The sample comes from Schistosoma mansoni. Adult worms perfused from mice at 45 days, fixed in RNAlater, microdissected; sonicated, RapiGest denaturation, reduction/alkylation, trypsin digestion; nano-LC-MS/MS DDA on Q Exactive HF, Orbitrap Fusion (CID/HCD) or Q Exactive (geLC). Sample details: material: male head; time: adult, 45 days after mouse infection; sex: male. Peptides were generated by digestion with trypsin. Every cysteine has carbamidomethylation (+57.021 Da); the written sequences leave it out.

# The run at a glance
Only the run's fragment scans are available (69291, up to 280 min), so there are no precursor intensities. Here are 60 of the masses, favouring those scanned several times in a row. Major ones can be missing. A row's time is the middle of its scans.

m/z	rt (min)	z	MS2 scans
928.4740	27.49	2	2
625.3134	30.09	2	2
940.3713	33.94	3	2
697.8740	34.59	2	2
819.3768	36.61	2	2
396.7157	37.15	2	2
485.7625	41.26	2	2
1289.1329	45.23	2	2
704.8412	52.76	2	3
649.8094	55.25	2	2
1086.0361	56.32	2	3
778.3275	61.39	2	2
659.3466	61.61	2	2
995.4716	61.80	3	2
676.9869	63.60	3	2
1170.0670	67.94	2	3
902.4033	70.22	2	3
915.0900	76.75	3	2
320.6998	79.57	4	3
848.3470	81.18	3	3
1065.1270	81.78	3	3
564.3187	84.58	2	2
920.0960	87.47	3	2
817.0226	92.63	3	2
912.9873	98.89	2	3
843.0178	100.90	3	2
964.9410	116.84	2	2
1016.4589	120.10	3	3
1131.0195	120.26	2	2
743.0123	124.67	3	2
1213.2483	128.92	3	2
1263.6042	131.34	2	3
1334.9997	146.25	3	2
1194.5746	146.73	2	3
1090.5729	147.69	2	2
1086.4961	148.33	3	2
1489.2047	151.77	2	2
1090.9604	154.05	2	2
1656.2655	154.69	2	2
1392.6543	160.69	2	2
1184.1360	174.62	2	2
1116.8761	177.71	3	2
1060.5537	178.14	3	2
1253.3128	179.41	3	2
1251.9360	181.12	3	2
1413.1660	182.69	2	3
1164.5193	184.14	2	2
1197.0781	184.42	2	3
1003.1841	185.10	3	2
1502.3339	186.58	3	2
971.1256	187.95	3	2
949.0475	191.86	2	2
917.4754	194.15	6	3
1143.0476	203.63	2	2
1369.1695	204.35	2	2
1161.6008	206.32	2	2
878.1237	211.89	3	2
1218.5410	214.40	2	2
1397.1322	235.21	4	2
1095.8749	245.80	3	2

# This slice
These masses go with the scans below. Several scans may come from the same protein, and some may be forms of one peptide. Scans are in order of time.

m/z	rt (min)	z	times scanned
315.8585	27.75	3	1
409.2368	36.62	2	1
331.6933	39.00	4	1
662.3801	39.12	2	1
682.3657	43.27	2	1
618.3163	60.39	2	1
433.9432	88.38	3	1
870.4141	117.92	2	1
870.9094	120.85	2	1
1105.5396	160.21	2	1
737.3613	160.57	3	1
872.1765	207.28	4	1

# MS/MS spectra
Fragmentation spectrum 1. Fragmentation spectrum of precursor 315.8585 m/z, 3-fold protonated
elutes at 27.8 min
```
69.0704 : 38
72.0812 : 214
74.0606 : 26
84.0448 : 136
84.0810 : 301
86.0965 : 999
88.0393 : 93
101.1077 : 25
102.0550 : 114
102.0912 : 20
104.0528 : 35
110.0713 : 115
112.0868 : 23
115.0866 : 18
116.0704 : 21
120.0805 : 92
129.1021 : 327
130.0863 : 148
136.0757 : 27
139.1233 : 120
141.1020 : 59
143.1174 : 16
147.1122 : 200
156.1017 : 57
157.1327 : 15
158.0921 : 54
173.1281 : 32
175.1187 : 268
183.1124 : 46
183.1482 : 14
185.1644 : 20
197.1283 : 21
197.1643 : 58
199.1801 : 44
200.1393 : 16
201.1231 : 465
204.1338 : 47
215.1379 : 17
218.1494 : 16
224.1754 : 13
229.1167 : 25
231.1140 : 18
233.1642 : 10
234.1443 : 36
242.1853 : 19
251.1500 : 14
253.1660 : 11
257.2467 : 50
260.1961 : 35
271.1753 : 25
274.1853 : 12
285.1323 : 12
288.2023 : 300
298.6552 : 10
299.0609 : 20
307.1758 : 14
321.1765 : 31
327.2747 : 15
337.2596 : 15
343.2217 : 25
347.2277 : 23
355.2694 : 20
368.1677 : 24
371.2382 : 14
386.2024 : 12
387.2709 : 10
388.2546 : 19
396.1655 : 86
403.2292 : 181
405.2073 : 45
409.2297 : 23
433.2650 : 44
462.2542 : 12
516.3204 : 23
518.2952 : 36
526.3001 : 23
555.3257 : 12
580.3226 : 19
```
Matched peaks:
m/z 147.1122: y1
m/z 74.0606: y1²⁺
m/z 260.1961: y2
m/z 347.2277: y3
m/z 462.2542: y4
m/z 242.1853: b2
m/z 355.2694: b3
m/z 129.1021: y1-H2O
m/z 130.0863: y1-NH3
m/z 224.1754: b2-H2O
m/z 337.2596: b3-H2O
m/z 234.1443: b4-NH3²⁺
m/z 101.1077: a1
m/z 327.2747: a3
m/z 84.0448: imm. E-H2O
m/z 84.0810: imm. K-NH3
m/z 86.0965: imm. L/I
m/z 88.0393: imm. D
m/z 102.0550: imm. E
Best match: KILEDSLK, confident, 99%
Source protein: Receptor expression-enhancing protein (A0A3Q0KJR0)

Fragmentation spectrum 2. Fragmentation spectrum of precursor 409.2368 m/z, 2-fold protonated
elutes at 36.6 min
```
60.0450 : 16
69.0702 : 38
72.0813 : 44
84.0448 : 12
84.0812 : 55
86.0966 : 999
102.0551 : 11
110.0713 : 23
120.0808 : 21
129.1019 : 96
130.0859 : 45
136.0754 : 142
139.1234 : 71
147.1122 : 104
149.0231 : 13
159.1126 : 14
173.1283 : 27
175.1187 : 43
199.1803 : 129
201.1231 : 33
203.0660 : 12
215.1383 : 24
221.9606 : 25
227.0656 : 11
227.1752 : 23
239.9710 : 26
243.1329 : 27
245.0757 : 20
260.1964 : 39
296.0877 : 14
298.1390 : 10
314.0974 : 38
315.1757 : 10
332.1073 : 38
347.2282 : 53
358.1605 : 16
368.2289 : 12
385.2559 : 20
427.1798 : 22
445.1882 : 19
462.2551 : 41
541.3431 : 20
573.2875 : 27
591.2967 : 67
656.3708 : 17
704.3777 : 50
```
Relative to scan 1, this peptide measures about 128.09 Da lighter. Shared peaks include that scan's y1, y2, y3 and y4. Shifted by that mass: that scan's b3 to 227.1752 (b2 here).
Matched peaks:
m/z 147.1122: y1
m/z 260.1964: y2
m/z 347.2282: y3
m/z 462.2551: y4
m/z 591.2967: y5
m/z 704.3777: y6
m/z 227.1752: b2
m/z 129.1019: y1-H2O
m/z 130.0859: y1-NH3
m/z 573.2875: y5-H2O
m/z 199.1803: a2
m/z 173.1283: int(SL-CO)
m/z 201.1231: int(SL)
m/z 203.0660: int(DS)
m/z 215.1383: int(LE-CO)
m/z 227.0656: int(ED-H2O)
m/z 243.1329: int(LE)
m/z 245.0757: int(ED)
m/z 314.0974: int(EDS-H2O)
m/z 332.1073: int(EDS)
m/z 358.1605: int(LED)
m/z 60.0450: imm. S
m/z 84.0448: imm. E-H2O
m/z 84.0812: imm. K-NH3
m/z 86.0966: imm. L/I
m/z 102.0551: imm. E
Best match: ILEDSLK, confident, 98%
Source protein: Receptor expression-enhancing protein (A0A3Q0KJR0)

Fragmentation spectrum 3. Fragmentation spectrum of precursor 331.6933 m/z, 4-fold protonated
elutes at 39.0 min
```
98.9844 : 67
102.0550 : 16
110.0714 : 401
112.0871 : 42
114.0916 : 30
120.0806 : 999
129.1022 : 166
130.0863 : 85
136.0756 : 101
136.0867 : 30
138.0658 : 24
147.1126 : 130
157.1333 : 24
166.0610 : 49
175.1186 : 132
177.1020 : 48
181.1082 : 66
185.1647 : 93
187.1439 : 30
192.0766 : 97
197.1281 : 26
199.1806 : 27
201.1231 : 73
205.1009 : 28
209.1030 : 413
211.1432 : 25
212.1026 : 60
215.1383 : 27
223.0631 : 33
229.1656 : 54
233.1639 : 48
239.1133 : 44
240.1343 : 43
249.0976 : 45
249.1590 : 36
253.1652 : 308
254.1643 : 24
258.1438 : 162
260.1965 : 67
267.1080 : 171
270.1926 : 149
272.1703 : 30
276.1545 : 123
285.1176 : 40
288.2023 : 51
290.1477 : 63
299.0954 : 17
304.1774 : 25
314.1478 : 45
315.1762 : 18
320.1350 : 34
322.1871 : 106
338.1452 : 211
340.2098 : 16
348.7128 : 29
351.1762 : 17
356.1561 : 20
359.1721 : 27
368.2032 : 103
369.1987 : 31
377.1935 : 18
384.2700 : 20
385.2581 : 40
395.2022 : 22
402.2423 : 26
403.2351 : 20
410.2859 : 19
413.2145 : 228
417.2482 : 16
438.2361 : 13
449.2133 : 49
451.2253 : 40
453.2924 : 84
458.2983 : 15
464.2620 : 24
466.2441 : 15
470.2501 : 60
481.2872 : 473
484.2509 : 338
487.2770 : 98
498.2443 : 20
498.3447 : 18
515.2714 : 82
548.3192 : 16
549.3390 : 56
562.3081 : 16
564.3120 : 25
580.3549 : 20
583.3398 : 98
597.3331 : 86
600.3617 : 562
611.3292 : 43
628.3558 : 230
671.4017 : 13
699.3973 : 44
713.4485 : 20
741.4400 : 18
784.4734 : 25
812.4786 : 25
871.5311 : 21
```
Matched peaks:
m/z 147.1126: y1
m/z 276.1545: y2
m/z 413.2145: y3
m/z 484.2509: y4
m/z 597.3331: y5
m/z 580.3549: b5
m/z 129.1022: y1-H2O
m/z 130.0863: y1-NH3
m/z 258.1438: y2-H2O
m/z 395.2022: y3-H2O
m/z 466.2441: y4-H2O
m/z 185.1647: a2
m/z 320.1350: int(AHE-H2O)
m/z 322.1871: int(LAH)
m/z 338.1452: int(AHE)
m/z 359.1721: int(PNF)
m/z 368.2032: int(RPN)
m/z 451.2253: int(LAHE)
m/z 481.2872: int(IRPN)
m/z 515.2714: int(RPNF)
m/z 102.0550: imm. E
m/z 110.0714: imm. H
m/z 112.0871: imm. R-NH3
m/z 120.0806: imm. F
Best match: VIRPNFLAHEK, confident, 99%
Source protein: Receptor expression-enhancing protein (A0A3Q0KJR0)

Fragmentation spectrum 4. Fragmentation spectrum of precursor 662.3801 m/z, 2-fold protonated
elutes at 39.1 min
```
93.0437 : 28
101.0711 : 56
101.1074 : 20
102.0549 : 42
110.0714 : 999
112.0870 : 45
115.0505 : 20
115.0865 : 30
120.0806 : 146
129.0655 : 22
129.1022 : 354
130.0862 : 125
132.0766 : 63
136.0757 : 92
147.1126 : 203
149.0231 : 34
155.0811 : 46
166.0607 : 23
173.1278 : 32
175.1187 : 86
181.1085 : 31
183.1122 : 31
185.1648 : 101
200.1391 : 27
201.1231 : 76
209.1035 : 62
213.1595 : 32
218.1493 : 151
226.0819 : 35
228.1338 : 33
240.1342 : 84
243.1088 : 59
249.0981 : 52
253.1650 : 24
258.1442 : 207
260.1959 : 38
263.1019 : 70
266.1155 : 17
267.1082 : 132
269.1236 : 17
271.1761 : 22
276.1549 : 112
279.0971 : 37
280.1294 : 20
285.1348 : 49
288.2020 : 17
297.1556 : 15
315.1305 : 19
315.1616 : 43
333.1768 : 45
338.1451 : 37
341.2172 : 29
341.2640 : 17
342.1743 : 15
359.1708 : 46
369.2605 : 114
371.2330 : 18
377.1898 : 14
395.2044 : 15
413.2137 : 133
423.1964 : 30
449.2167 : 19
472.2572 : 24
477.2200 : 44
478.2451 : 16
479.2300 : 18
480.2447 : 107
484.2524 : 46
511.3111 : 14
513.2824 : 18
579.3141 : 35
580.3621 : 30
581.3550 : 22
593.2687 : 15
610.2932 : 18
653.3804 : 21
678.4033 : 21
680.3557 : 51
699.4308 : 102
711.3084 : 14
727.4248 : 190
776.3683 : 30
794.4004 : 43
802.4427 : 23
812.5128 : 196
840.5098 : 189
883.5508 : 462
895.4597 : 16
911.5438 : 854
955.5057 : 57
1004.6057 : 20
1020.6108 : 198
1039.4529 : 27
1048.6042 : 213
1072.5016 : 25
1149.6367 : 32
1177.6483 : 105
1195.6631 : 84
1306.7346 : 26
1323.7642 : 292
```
The same neutral mass as scan 3, in a different charge state and at about the same time. The peaks in common include that scan's b5, y1, y2, y3 and y4.
Matched peaks:
m/z 147.1126: y1
m/z 276.1549: y2
m/z 413.2137: y3
m/z 484.2524: y4
m/z 955.5057: y8
m/z 213.1595: b2
m/z 369.2605: b3
m/z 580.3621: b5
m/z 727.4248: b6
m/z 840.5098: b7
m/z 911.5438: b8
m/z 1048.6042: b9
m/z 1177.6483: b10
m/z 129.1022: y1-H2O
m/z 130.0862: y1-NH3
m/z 258.1442: y2-H2O
m/z 395.2044: y3-H2O
m/z 185.1648: a2
m/z 341.2640: a3
m/z 699.4308: a6
m/z 812.5128: a7
m/z 883.5508: a8
m/z 1020.6108: a9
m/z 653.3804: p-H2O²⁺
m/z 181.1085: int(AH-CO)
m/z 209.1035: int(AH)
m/z 249.0981: int(HE-H2O)
m/z 267.1082: int(HE)
m/z 338.1451: int(AHE)
m/z 359.1708: int(PNF)
m/z 472.2572: int(PNFL)
m/z 680.3557: int(PNFLAH)
m/z 101.1074: imm. K
m/z 102.0549: imm. E
m/z 110.0714: imm. H
m/z 112.0870: imm. R-NH3
m/z 120.0806: imm. F
Best match: VIRPNFLAHEK, confident, 99%
Source protein: Receptor expression-enhancing protein (A0A3Q0KJR0)

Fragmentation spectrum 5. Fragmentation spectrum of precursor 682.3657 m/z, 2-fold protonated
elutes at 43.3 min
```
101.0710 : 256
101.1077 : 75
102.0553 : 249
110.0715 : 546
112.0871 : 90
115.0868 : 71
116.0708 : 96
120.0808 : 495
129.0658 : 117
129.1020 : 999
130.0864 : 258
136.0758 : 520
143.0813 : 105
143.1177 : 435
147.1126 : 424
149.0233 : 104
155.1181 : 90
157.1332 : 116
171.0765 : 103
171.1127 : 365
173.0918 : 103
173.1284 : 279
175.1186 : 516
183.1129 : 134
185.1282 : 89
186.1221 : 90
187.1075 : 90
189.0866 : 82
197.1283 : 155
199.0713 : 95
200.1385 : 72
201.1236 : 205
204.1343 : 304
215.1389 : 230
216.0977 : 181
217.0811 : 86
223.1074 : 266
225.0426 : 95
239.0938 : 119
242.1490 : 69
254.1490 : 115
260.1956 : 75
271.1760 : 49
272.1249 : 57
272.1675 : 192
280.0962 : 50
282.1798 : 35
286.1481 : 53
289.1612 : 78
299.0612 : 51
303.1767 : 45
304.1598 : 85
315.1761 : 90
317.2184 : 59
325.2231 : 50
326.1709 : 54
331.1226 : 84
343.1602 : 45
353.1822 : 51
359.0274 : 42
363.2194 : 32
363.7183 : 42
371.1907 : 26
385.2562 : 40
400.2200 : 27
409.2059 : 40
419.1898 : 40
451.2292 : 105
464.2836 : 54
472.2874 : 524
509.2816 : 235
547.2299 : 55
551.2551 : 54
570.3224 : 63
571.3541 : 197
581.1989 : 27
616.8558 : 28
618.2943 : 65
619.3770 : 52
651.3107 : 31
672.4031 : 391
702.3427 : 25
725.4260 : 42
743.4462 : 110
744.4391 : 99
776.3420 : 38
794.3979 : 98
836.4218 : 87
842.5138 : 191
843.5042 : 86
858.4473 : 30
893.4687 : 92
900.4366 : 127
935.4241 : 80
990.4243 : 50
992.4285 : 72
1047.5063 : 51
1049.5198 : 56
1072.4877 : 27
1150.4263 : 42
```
Matched peaks:
m/z 147.1126: y1
m/z 204.1343: y2
m/z 317.2184: y3
m/z 464.2836: y4
m/z 794.3979: y7
m/z 893.4687: y8
m/z 200.1385: b2
m/z 271.1760: b3
m/z 400.2200: b4
m/z 570.3224: b6
m/z 900.4366: b9
m/z 1047.5063: b10
m/z 129.1020: y1-H2O
m/z 130.0864: y1-NH3
m/z 186.1221: y2-H2O
m/z 187.1075: y2-NH3
m/z 183.1129: b2-NH3
m/z 254.1490: b3-NH3
m/z 101.1077: a1
m/z 101.0710: imm. Q
m/z 102.0553: imm. E
m/z 120.0808: imm. F
Best match: KAAEAVSQDFIGK, confident, 99%
Source protein: Receptor expression-enhancing protein (A0A3Q0KJR0)

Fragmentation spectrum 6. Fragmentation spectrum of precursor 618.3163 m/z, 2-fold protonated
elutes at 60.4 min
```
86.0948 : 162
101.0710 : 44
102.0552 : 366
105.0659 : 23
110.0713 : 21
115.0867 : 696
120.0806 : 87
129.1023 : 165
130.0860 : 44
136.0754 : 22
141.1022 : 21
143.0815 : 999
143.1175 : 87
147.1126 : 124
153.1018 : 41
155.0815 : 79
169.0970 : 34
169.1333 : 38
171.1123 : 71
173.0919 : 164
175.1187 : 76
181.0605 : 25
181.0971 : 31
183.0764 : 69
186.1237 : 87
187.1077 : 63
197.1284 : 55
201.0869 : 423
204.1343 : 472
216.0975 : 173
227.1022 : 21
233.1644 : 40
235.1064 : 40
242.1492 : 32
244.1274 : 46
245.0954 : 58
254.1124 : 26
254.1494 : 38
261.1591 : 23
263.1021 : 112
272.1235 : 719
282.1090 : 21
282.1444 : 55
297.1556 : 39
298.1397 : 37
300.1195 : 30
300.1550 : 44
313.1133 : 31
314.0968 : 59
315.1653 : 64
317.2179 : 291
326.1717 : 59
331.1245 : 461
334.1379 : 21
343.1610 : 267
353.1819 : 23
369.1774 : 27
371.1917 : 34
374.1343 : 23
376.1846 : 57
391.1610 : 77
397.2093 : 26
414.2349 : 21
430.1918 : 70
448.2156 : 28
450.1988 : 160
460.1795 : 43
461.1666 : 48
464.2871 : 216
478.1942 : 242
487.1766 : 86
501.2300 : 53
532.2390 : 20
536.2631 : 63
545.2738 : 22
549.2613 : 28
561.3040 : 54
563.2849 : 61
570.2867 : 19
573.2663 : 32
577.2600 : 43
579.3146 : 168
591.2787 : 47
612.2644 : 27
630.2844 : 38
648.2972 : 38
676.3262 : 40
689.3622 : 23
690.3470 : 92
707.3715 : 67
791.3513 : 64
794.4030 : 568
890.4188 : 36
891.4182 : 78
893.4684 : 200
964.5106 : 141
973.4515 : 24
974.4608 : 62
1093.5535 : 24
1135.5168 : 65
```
Relative to scan 5, this peptide measures about 128.10 Da lighter. Recurring here: that scan's y1, y2, y3, y4, y7 and y8. Moved by the same mass: that scan's b3 to 143.0815 (b2 here), b4 to 272.1235 (b3 here).
Matched peaks:
m/z 147.1126: y1
m/z 204.1343: y2
m/z 317.2179: y3
m/z 464.2871: y4
m/z 579.3146: y5
m/z 707.3715: y6
m/z 794.4030: y7
m/z 893.4684: y8
m/z 964.5106: y9
m/z 1093.5535: y10
m/z 143.0815: b2
m/z 272.1235: b3
m/z 343.1610: b4
m/z 129.1023: y1-H2O
m/z 130.0860: y1-NH3
m/z 186.1237: y2-H2O
m/z 187.1077: y2-NH3
m/z 561.3040: y5-H2O
m/z 689.3622: y6-H2O
m/z 690.3470: y6-NH3
m/z 254.1124: b3-H2O
m/z 115.0867: a2
m/z 244.1274: a3
m/z 315.1653: a4
m/z 143.1175: int(AV-CO)
m/z 171.1123: int(AV)
m/z 173.0919: int(AE-CO)
m/z 183.0764: int(AE-H2O)
m/z 201.0869: int(AE)
m/z 216.0975: int(SQ)
m/z 233.1644: int(FI-CO)
m/z 235.1064: int(DF-CO)
m/z 261.1591: int(FI)
m/z 263.1021: int(DF)
m/z 282.1444: int(EAV-H2O)
m/z 300.1550: int(EAV)
m/z 313.1133: int(SQD-H2O)
m/z 331.1245: int(SQD)
m/z 371.1917: int(AEAV)
m/z 376.1846: int(DFI)
m/z 391.1610: int(QDF)
m/z 430.1918: int(VSQD)
m/z 478.1942: int(SQDF)
m/z 86.0948: imm. L/I
m/z 101.0710: imm. Q
m/z 102.0552: imm. E
m/z 120.0806: imm. F
Best match: AAEAVSQDFIGK, confident, 99%
Source protein: Receptor expression-enhancing protein (A0A3Q0KJR0)
Likely also present: VPM[+15.9949]VDDITGDR/2 at m/z 617.29, with y1 175.1187, b2 197.1284, y4 448.2156, y6 676.3262, y7 791.3513, y8 890.4188

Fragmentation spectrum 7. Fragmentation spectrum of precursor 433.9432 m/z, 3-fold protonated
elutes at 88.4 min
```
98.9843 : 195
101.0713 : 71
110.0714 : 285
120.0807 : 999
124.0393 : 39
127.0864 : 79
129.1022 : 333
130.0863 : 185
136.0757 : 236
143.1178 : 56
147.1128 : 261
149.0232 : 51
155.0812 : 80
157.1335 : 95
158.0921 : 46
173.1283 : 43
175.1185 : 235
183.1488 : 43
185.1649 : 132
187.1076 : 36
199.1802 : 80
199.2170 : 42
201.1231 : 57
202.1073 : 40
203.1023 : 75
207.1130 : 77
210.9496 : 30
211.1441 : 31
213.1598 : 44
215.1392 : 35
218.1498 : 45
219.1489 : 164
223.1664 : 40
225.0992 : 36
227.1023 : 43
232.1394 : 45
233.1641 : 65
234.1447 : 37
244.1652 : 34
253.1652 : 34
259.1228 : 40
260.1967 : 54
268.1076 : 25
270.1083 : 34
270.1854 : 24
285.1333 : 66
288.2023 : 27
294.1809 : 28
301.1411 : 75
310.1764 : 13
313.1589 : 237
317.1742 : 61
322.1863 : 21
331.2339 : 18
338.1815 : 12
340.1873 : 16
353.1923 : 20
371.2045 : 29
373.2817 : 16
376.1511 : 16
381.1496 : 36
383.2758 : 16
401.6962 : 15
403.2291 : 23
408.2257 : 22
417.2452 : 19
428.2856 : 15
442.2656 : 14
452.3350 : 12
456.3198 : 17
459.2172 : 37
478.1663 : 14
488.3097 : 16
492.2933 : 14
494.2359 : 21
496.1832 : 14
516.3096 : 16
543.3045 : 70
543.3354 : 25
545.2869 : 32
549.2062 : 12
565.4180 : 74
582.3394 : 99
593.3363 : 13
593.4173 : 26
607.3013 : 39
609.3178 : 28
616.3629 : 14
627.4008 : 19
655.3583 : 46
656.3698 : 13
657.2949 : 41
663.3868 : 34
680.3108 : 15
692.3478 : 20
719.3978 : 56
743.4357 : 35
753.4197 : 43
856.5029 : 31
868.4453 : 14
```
Matched peaks:
m/z 147.1128: y1
m/z 218.1498: y2
m/z 331.2339: y3
m/z 383.2758: b3
m/z 593.4173: b5
m/z 129.1022: y1-H2O
m/z 130.0863: y1-NH3
m/z 201.1231: y2-NH3
m/z 442.2656: y4-NH3
m/z 288.2023: b5-H2O²⁺
m/z 199.1802: a2
m/z 565.4180: a5
m/z 101.0713: imm. Q
m/z 120.0807: imm. F
Best match: IIRPLFTQLAK, confident, 99%
Source protein: Serine/threonine protein phosphatase 2A regulatory subunit (G4LUX9)
Likely also present: FVLANHQDLLK/3 at m/z 433.25, with y2 260.1967, y3 373.2817, y4 488.3097, y5 616.3629, y6 753.4197

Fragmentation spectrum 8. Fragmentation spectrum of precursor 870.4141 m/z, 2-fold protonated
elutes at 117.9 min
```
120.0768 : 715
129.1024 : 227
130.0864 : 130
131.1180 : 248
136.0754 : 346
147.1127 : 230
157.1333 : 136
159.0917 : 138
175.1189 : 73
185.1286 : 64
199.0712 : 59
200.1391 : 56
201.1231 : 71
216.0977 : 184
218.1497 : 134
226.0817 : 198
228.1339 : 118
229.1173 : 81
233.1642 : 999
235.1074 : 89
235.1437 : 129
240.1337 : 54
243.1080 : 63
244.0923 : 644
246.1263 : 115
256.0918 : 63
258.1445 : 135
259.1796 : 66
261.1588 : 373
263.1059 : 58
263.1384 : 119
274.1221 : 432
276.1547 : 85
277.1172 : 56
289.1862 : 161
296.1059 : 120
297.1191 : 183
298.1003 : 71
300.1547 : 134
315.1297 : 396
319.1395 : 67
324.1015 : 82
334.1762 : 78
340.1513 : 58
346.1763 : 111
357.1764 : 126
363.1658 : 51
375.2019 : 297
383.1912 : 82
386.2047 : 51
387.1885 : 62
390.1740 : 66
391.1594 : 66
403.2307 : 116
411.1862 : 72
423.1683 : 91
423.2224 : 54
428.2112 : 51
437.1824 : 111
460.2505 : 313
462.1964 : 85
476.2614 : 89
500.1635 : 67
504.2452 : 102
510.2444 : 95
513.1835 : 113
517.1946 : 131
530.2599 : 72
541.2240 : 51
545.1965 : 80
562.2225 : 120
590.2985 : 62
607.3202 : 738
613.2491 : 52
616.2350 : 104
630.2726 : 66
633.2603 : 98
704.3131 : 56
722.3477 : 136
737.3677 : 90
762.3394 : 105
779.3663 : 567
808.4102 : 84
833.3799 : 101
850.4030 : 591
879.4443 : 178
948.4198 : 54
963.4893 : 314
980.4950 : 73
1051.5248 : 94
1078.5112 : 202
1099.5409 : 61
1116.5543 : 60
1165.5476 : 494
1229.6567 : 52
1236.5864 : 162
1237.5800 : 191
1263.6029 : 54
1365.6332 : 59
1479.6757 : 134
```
Matched peaks:
m/z 147.1127: y1
m/z 218.1497: y2
m/z 289.1862: y3
m/z 403.2307: y4
m/z 460.2505: y5
m/z 607.3202: y6
m/z 722.3477: y7
m/z 779.3663: y8
m/z 850.4030: y9
m/z 963.4893: y10
m/z 1078.5112: y11
m/z 1165.5476: y12
m/z 1236.5864: y13
m/z 1365.6332: y14
m/z 1479.6757: y15
m/z 261.1588: b2
m/z 375.2019: b3
m/z 504.2452: b4
m/z 129.1024: y1-H2O
m/z 130.0864: y1-NH3
m/z 200.1391: y2-H2O
m/z 201.1231: y2-NH3
m/z 386.2047: y4-NH3
m/z 590.2985: y6-NH3
m/z 762.3394: y8-NH3
m/z 833.3799: y9-NH3
m/z 233.1642: a2
m/z 157.1333: int(LA-CO)
m/z 185.1286: int(LA)
m/z 216.0977: int(NE-CO)
m/z 226.0817: int(NE-H2O)
m/z 228.1339: int(IN)
m/z 229.1173: int(DL)
m/z 243.1080: int(GNA)
m/z 244.0923: int(NE)
m/z 297.1191: int(NEA-H2O)
m/z 300.1547: int(DLA)
m/z 315.1297: int(NEA)
m/z 319.1395: int(FGN)
m/z 357.1764: int(INE)
m/z 387.1885: int(ASDL)
m/z 390.1740: int(FGNA)
m/z 391.1594: int(AGDF)
m/z 428.2112: int(INEA)
m/z 1237.5800: y13 isotope
Best match: FINEASDLAGDFGNAAK, confident, 99%
Source protein: Receptor expression-enhancing protein (A0A3Q0KJR0)

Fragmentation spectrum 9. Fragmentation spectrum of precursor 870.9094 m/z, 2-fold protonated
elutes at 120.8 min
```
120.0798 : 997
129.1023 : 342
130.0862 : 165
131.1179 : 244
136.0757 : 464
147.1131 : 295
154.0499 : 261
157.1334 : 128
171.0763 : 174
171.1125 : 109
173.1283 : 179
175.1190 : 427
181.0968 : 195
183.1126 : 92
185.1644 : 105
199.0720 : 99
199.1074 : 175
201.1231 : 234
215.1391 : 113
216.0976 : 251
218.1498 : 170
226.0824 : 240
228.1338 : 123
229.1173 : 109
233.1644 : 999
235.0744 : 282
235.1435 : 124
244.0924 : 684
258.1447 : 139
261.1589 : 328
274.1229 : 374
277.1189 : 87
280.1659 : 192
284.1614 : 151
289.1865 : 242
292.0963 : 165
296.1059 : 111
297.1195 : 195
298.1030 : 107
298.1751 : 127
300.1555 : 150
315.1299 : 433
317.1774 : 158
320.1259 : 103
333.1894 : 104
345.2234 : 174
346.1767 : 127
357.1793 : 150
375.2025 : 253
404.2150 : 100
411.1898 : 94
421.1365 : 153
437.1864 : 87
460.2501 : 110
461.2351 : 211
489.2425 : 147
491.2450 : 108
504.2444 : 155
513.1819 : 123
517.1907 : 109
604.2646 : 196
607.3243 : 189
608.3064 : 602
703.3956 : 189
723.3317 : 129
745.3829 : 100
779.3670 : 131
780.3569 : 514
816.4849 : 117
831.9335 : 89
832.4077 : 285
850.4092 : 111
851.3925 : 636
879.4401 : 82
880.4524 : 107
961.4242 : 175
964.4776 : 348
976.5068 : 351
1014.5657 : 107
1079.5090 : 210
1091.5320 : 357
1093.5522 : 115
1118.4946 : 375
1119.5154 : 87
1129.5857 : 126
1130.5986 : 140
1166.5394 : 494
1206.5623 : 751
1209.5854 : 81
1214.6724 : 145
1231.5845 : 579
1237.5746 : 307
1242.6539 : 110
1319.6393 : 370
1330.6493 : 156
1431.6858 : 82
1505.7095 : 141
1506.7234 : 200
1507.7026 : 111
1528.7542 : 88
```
Compared with scan 8, this peptide measures about 0.99 Da heavier. Shared peaks include that scan's b2, b3, b4, y1, y2 and y3. Moved by the same mass: scan 8's y4 to 404.2150, y5 to 461.2351, y6 to 608.3064, y7 to 723.3317, y8 to 780.3569.
Matched peaks:
m/z 147.1131: y1
m/z 218.1498: y2
m/z 289.1865: y3
m/z 404.2150: y4
m/z 461.2351: y5
m/z 608.3064: y6
m/z 723.3317: y7
m/z 780.3569: y8
m/z 851.3925: y9
m/z 964.4776: y10
m/z 1079.5090: y11
m/z 1166.5394: y12
m/z 1237.5746: y13
m/z 261.1589: b2
m/z 375.2025: b3
m/z 504.2444: b4
m/z 129.1023: y1-H2O
m/z 130.0862: y1-NH3
m/z 201.1231: y2-NH3
m/z 233.1644: a2
m/z 244.0924: int(AGD)
m/z 297.1195: int(NEA-H2O)
m/z 300.1555: int(DLA)
m/z 315.1299: int(NEA)
m/z 320.1259: int(GDF)
m/z 357.1793: int(INE)
m/z 120.0798: imm. F
Best match: FINEASDLAGDFGN[+0.9840]AAK, confident, 99%
Source protein: Receptor expression-enhancing protein (A0A3Q0KJR0)

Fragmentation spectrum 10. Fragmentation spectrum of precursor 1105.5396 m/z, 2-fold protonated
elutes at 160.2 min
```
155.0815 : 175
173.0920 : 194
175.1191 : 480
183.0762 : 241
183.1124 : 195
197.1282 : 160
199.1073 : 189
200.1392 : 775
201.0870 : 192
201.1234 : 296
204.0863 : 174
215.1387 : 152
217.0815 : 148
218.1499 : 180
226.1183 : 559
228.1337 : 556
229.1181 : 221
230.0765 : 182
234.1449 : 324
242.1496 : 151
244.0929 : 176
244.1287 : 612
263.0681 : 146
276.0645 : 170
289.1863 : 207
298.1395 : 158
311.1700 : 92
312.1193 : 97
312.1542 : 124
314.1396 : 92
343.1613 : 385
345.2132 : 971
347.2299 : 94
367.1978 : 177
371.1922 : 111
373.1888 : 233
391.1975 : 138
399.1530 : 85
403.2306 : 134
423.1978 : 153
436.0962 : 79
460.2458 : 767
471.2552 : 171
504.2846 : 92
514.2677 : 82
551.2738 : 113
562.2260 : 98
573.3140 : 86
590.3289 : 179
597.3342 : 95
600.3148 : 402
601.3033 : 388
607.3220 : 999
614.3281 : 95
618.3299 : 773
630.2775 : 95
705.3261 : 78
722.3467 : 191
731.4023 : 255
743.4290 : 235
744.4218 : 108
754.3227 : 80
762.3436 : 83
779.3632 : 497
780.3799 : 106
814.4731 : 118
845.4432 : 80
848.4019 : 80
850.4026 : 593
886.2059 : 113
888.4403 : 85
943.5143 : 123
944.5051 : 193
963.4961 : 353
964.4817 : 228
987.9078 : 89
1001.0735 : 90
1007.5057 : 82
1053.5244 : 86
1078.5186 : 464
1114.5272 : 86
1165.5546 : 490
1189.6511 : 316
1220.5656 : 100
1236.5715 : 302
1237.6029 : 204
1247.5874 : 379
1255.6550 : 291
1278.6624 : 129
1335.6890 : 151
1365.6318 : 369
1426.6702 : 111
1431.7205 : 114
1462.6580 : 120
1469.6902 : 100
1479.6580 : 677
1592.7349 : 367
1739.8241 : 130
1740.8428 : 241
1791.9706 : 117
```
Against scan 8, the neutral mass is about 470.25 Da heavier. Shared peaks include that scan's y8, y9, y10, y11, y12, y13, y14 and y15. Shifted by that mass: that scan's b2 to 731.4023 (b6 here), b3 to 845.4432 (b7 here).
Matched peaks:
m/z 218.1499: y2
m/z 289.1863: y3
m/z 403.2306: y4
m/z 460.2458: y5
m/z 607.3220: y6
m/z 722.3467: y7
m/z 779.3632: y8
m/z 850.4026: y9
m/z 963.4961: y10
m/z 1078.5186: y11
m/z 1165.5546: y12
m/z 1236.5715: y13
m/z 1365.6318: y14
m/z 1479.6580: y15
m/z 1592.7349: y16
m/z 1739.8241: y17
m/z 228.1337: b2
m/z 343.1613: b3
m/z 471.2552: b4
m/z 618.3299: b5
m/z 731.4023: b6
m/z 845.4432: b7
m/z 1247.5874: b11
m/z 1431.7205: b13
m/z 201.1234: y2-NH3
m/z 705.3261: y7-NH3
m/z 762.3436: y8-NH3
m/z 1462.6580: y15-NH3
m/z 600.3148: b5-H2O
m/z 601.3033: b5-NH3
m/z 200.1392: a2
m/z 590.3289: a5
m/z 173.0920: int(EA-CO)
m/z 183.0762: int(EA-H2O)
m/z 201.0870: int(EA)
m/z 229.1181: int(ID)
m/z 242.1496: int(LAG)
m/z 244.0929: int(NE)
m/z 244.1287: int(DK)
m/z 391.1975: int(DKF)
m/z 504.2846: int(IDKF)
Best match: NIDKFINEASDLAGDFGNAAK, confident, 99%
Source protein: Receptor expression-enhancing protein (A0A3Q0KJR0)

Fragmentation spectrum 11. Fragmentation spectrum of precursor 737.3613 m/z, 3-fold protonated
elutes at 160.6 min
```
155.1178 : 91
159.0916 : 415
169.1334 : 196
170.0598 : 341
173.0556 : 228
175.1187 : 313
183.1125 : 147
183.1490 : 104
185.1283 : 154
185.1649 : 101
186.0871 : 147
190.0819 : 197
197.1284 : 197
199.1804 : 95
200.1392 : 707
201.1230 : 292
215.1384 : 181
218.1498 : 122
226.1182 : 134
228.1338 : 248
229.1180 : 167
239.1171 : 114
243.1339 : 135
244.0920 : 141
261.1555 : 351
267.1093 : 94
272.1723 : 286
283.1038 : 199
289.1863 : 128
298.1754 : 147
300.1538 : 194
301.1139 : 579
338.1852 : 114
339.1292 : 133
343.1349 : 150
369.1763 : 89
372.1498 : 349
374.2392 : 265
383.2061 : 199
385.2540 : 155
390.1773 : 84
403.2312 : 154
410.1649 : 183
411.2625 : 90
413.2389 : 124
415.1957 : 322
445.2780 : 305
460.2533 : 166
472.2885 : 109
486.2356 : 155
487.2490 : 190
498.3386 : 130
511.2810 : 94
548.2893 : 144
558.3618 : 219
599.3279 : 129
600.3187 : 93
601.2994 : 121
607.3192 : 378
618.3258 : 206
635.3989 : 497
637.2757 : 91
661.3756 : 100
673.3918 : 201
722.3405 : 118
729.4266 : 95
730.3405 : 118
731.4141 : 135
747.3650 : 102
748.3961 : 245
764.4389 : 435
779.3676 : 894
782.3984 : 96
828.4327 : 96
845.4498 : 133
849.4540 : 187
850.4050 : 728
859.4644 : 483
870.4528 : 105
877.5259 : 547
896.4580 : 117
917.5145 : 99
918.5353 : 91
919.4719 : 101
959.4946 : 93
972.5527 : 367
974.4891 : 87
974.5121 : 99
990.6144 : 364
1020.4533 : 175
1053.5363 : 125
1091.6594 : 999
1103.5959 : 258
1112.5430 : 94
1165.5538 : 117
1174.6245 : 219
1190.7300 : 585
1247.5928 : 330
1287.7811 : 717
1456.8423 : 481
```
The same neutral mass as scan 10, in a different charge state and at about the same time. Recurring here: scan 10's y3, y4, y5, y6, y7, y8, y9 and y12.
Matched peaks:
m/z 218.1498: y2
m/z 289.1863: y3
m/z 403.2312: y4
m/z 460.2533: y5
m/z 607.3192: y6
m/z 722.3405: y7
m/z 779.3676: y8
m/z 850.4050: y9
m/z 1165.5538: y12
m/z 228.1338: b2
m/z 618.3258: b5
m/z 731.4141: b6
m/z 845.4498: b7
m/z 974.4891: b8
m/z 1247.5928: b11
m/z 201.1230: y2-NH3
m/z 600.3187: b5-H2O
m/z 601.2994: b5-NH3
m/z 828.4327: b7-NH3
m/z 200.1392: a2
m/z 244.0920: int(AGD)
m/z 300.1538: int(DLA)
m/z 390.1773: int(FGNA)
Best match: NIDKFINEASDLAGDFGNAAK, confident, 99%
Source protein: Receptor expression-enhancing protein (A0A3Q0KJR0)

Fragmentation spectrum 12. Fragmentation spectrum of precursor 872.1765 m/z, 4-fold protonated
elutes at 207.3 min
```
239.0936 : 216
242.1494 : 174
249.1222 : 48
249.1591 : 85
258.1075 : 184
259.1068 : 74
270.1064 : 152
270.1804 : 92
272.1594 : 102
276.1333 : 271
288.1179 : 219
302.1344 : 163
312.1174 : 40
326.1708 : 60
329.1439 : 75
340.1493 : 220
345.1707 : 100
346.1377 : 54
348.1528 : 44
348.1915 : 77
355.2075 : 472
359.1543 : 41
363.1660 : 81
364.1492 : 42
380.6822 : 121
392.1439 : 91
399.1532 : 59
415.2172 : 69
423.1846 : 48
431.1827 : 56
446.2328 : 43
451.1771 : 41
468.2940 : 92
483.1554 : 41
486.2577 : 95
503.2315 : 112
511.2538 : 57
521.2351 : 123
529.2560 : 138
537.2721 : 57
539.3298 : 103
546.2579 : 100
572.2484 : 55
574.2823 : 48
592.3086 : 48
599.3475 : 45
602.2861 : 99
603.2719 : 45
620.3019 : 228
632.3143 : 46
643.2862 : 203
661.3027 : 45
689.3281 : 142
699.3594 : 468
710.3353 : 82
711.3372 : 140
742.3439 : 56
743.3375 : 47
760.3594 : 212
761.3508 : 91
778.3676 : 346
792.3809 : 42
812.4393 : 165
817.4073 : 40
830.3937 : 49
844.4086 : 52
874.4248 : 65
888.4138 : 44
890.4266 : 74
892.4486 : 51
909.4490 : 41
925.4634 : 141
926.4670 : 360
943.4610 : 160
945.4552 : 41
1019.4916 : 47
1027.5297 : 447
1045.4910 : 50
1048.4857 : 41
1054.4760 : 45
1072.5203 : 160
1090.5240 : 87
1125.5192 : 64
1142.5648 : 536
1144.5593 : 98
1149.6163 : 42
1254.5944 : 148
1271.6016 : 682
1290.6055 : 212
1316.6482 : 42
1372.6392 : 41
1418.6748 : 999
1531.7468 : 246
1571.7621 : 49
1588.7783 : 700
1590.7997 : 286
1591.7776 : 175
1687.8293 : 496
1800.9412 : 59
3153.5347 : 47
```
Matched peaks: no assignments
Best match: none found

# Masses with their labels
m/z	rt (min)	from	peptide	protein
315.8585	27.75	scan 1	KILEDSLK	Receptor expression-enhancing protein (A0A3Q0KJR0)
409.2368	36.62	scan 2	ILEDSLK	Receptor expression-enhancing protein (A0A3Q0KJR0)
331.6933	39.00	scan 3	VIRPNFLAHEK	Receptor expression-enhancing protein (A0A3Q0KJR0)
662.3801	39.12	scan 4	VIRPNFLAHEK	Receptor expression-enhancing protein (A0A3Q0KJR0)
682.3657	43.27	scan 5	KAAEAVSQDFIGK	Receptor expression-enhancing protein (A0A3Q0KJR0)
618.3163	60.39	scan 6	AAEAVSQDFIGK	Receptor expression-enhancing protein (A0A3Q0KJR0)
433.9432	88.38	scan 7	IIRPLFTQLAK	Serine/threonine protein phosphatase 2A regulatory subunit (G4LUX9)
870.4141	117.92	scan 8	FINEASDLAGDFGNAAK	Receptor expression-enhancing protein (A0A3Q0KJR0)
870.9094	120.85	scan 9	FINEASDLAGDFGN[+0.9840]AAK	Receptor expression-enhancing protein (A0A3Q0KJR0)
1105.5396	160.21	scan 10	NIDKFINEASDLAGDFGNAAK	Receptor expression-enhancing protein (A0A3Q0KJR0)
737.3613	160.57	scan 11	NIDKFINEASDLAGDFGNAAK	Receptor expression-enhancing protein (A0A3Q0KJR0)
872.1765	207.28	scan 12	unknown	-

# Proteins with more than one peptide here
- Scans 1, 2, 3, 4, 5, 6, 8, 9, 10 and 11: 7 peptides of Receptor expression-enhancing protein (A0A3Q0KJR0). These scans cover residues 9-16, 142-173 and 175-187 of its 189 residues.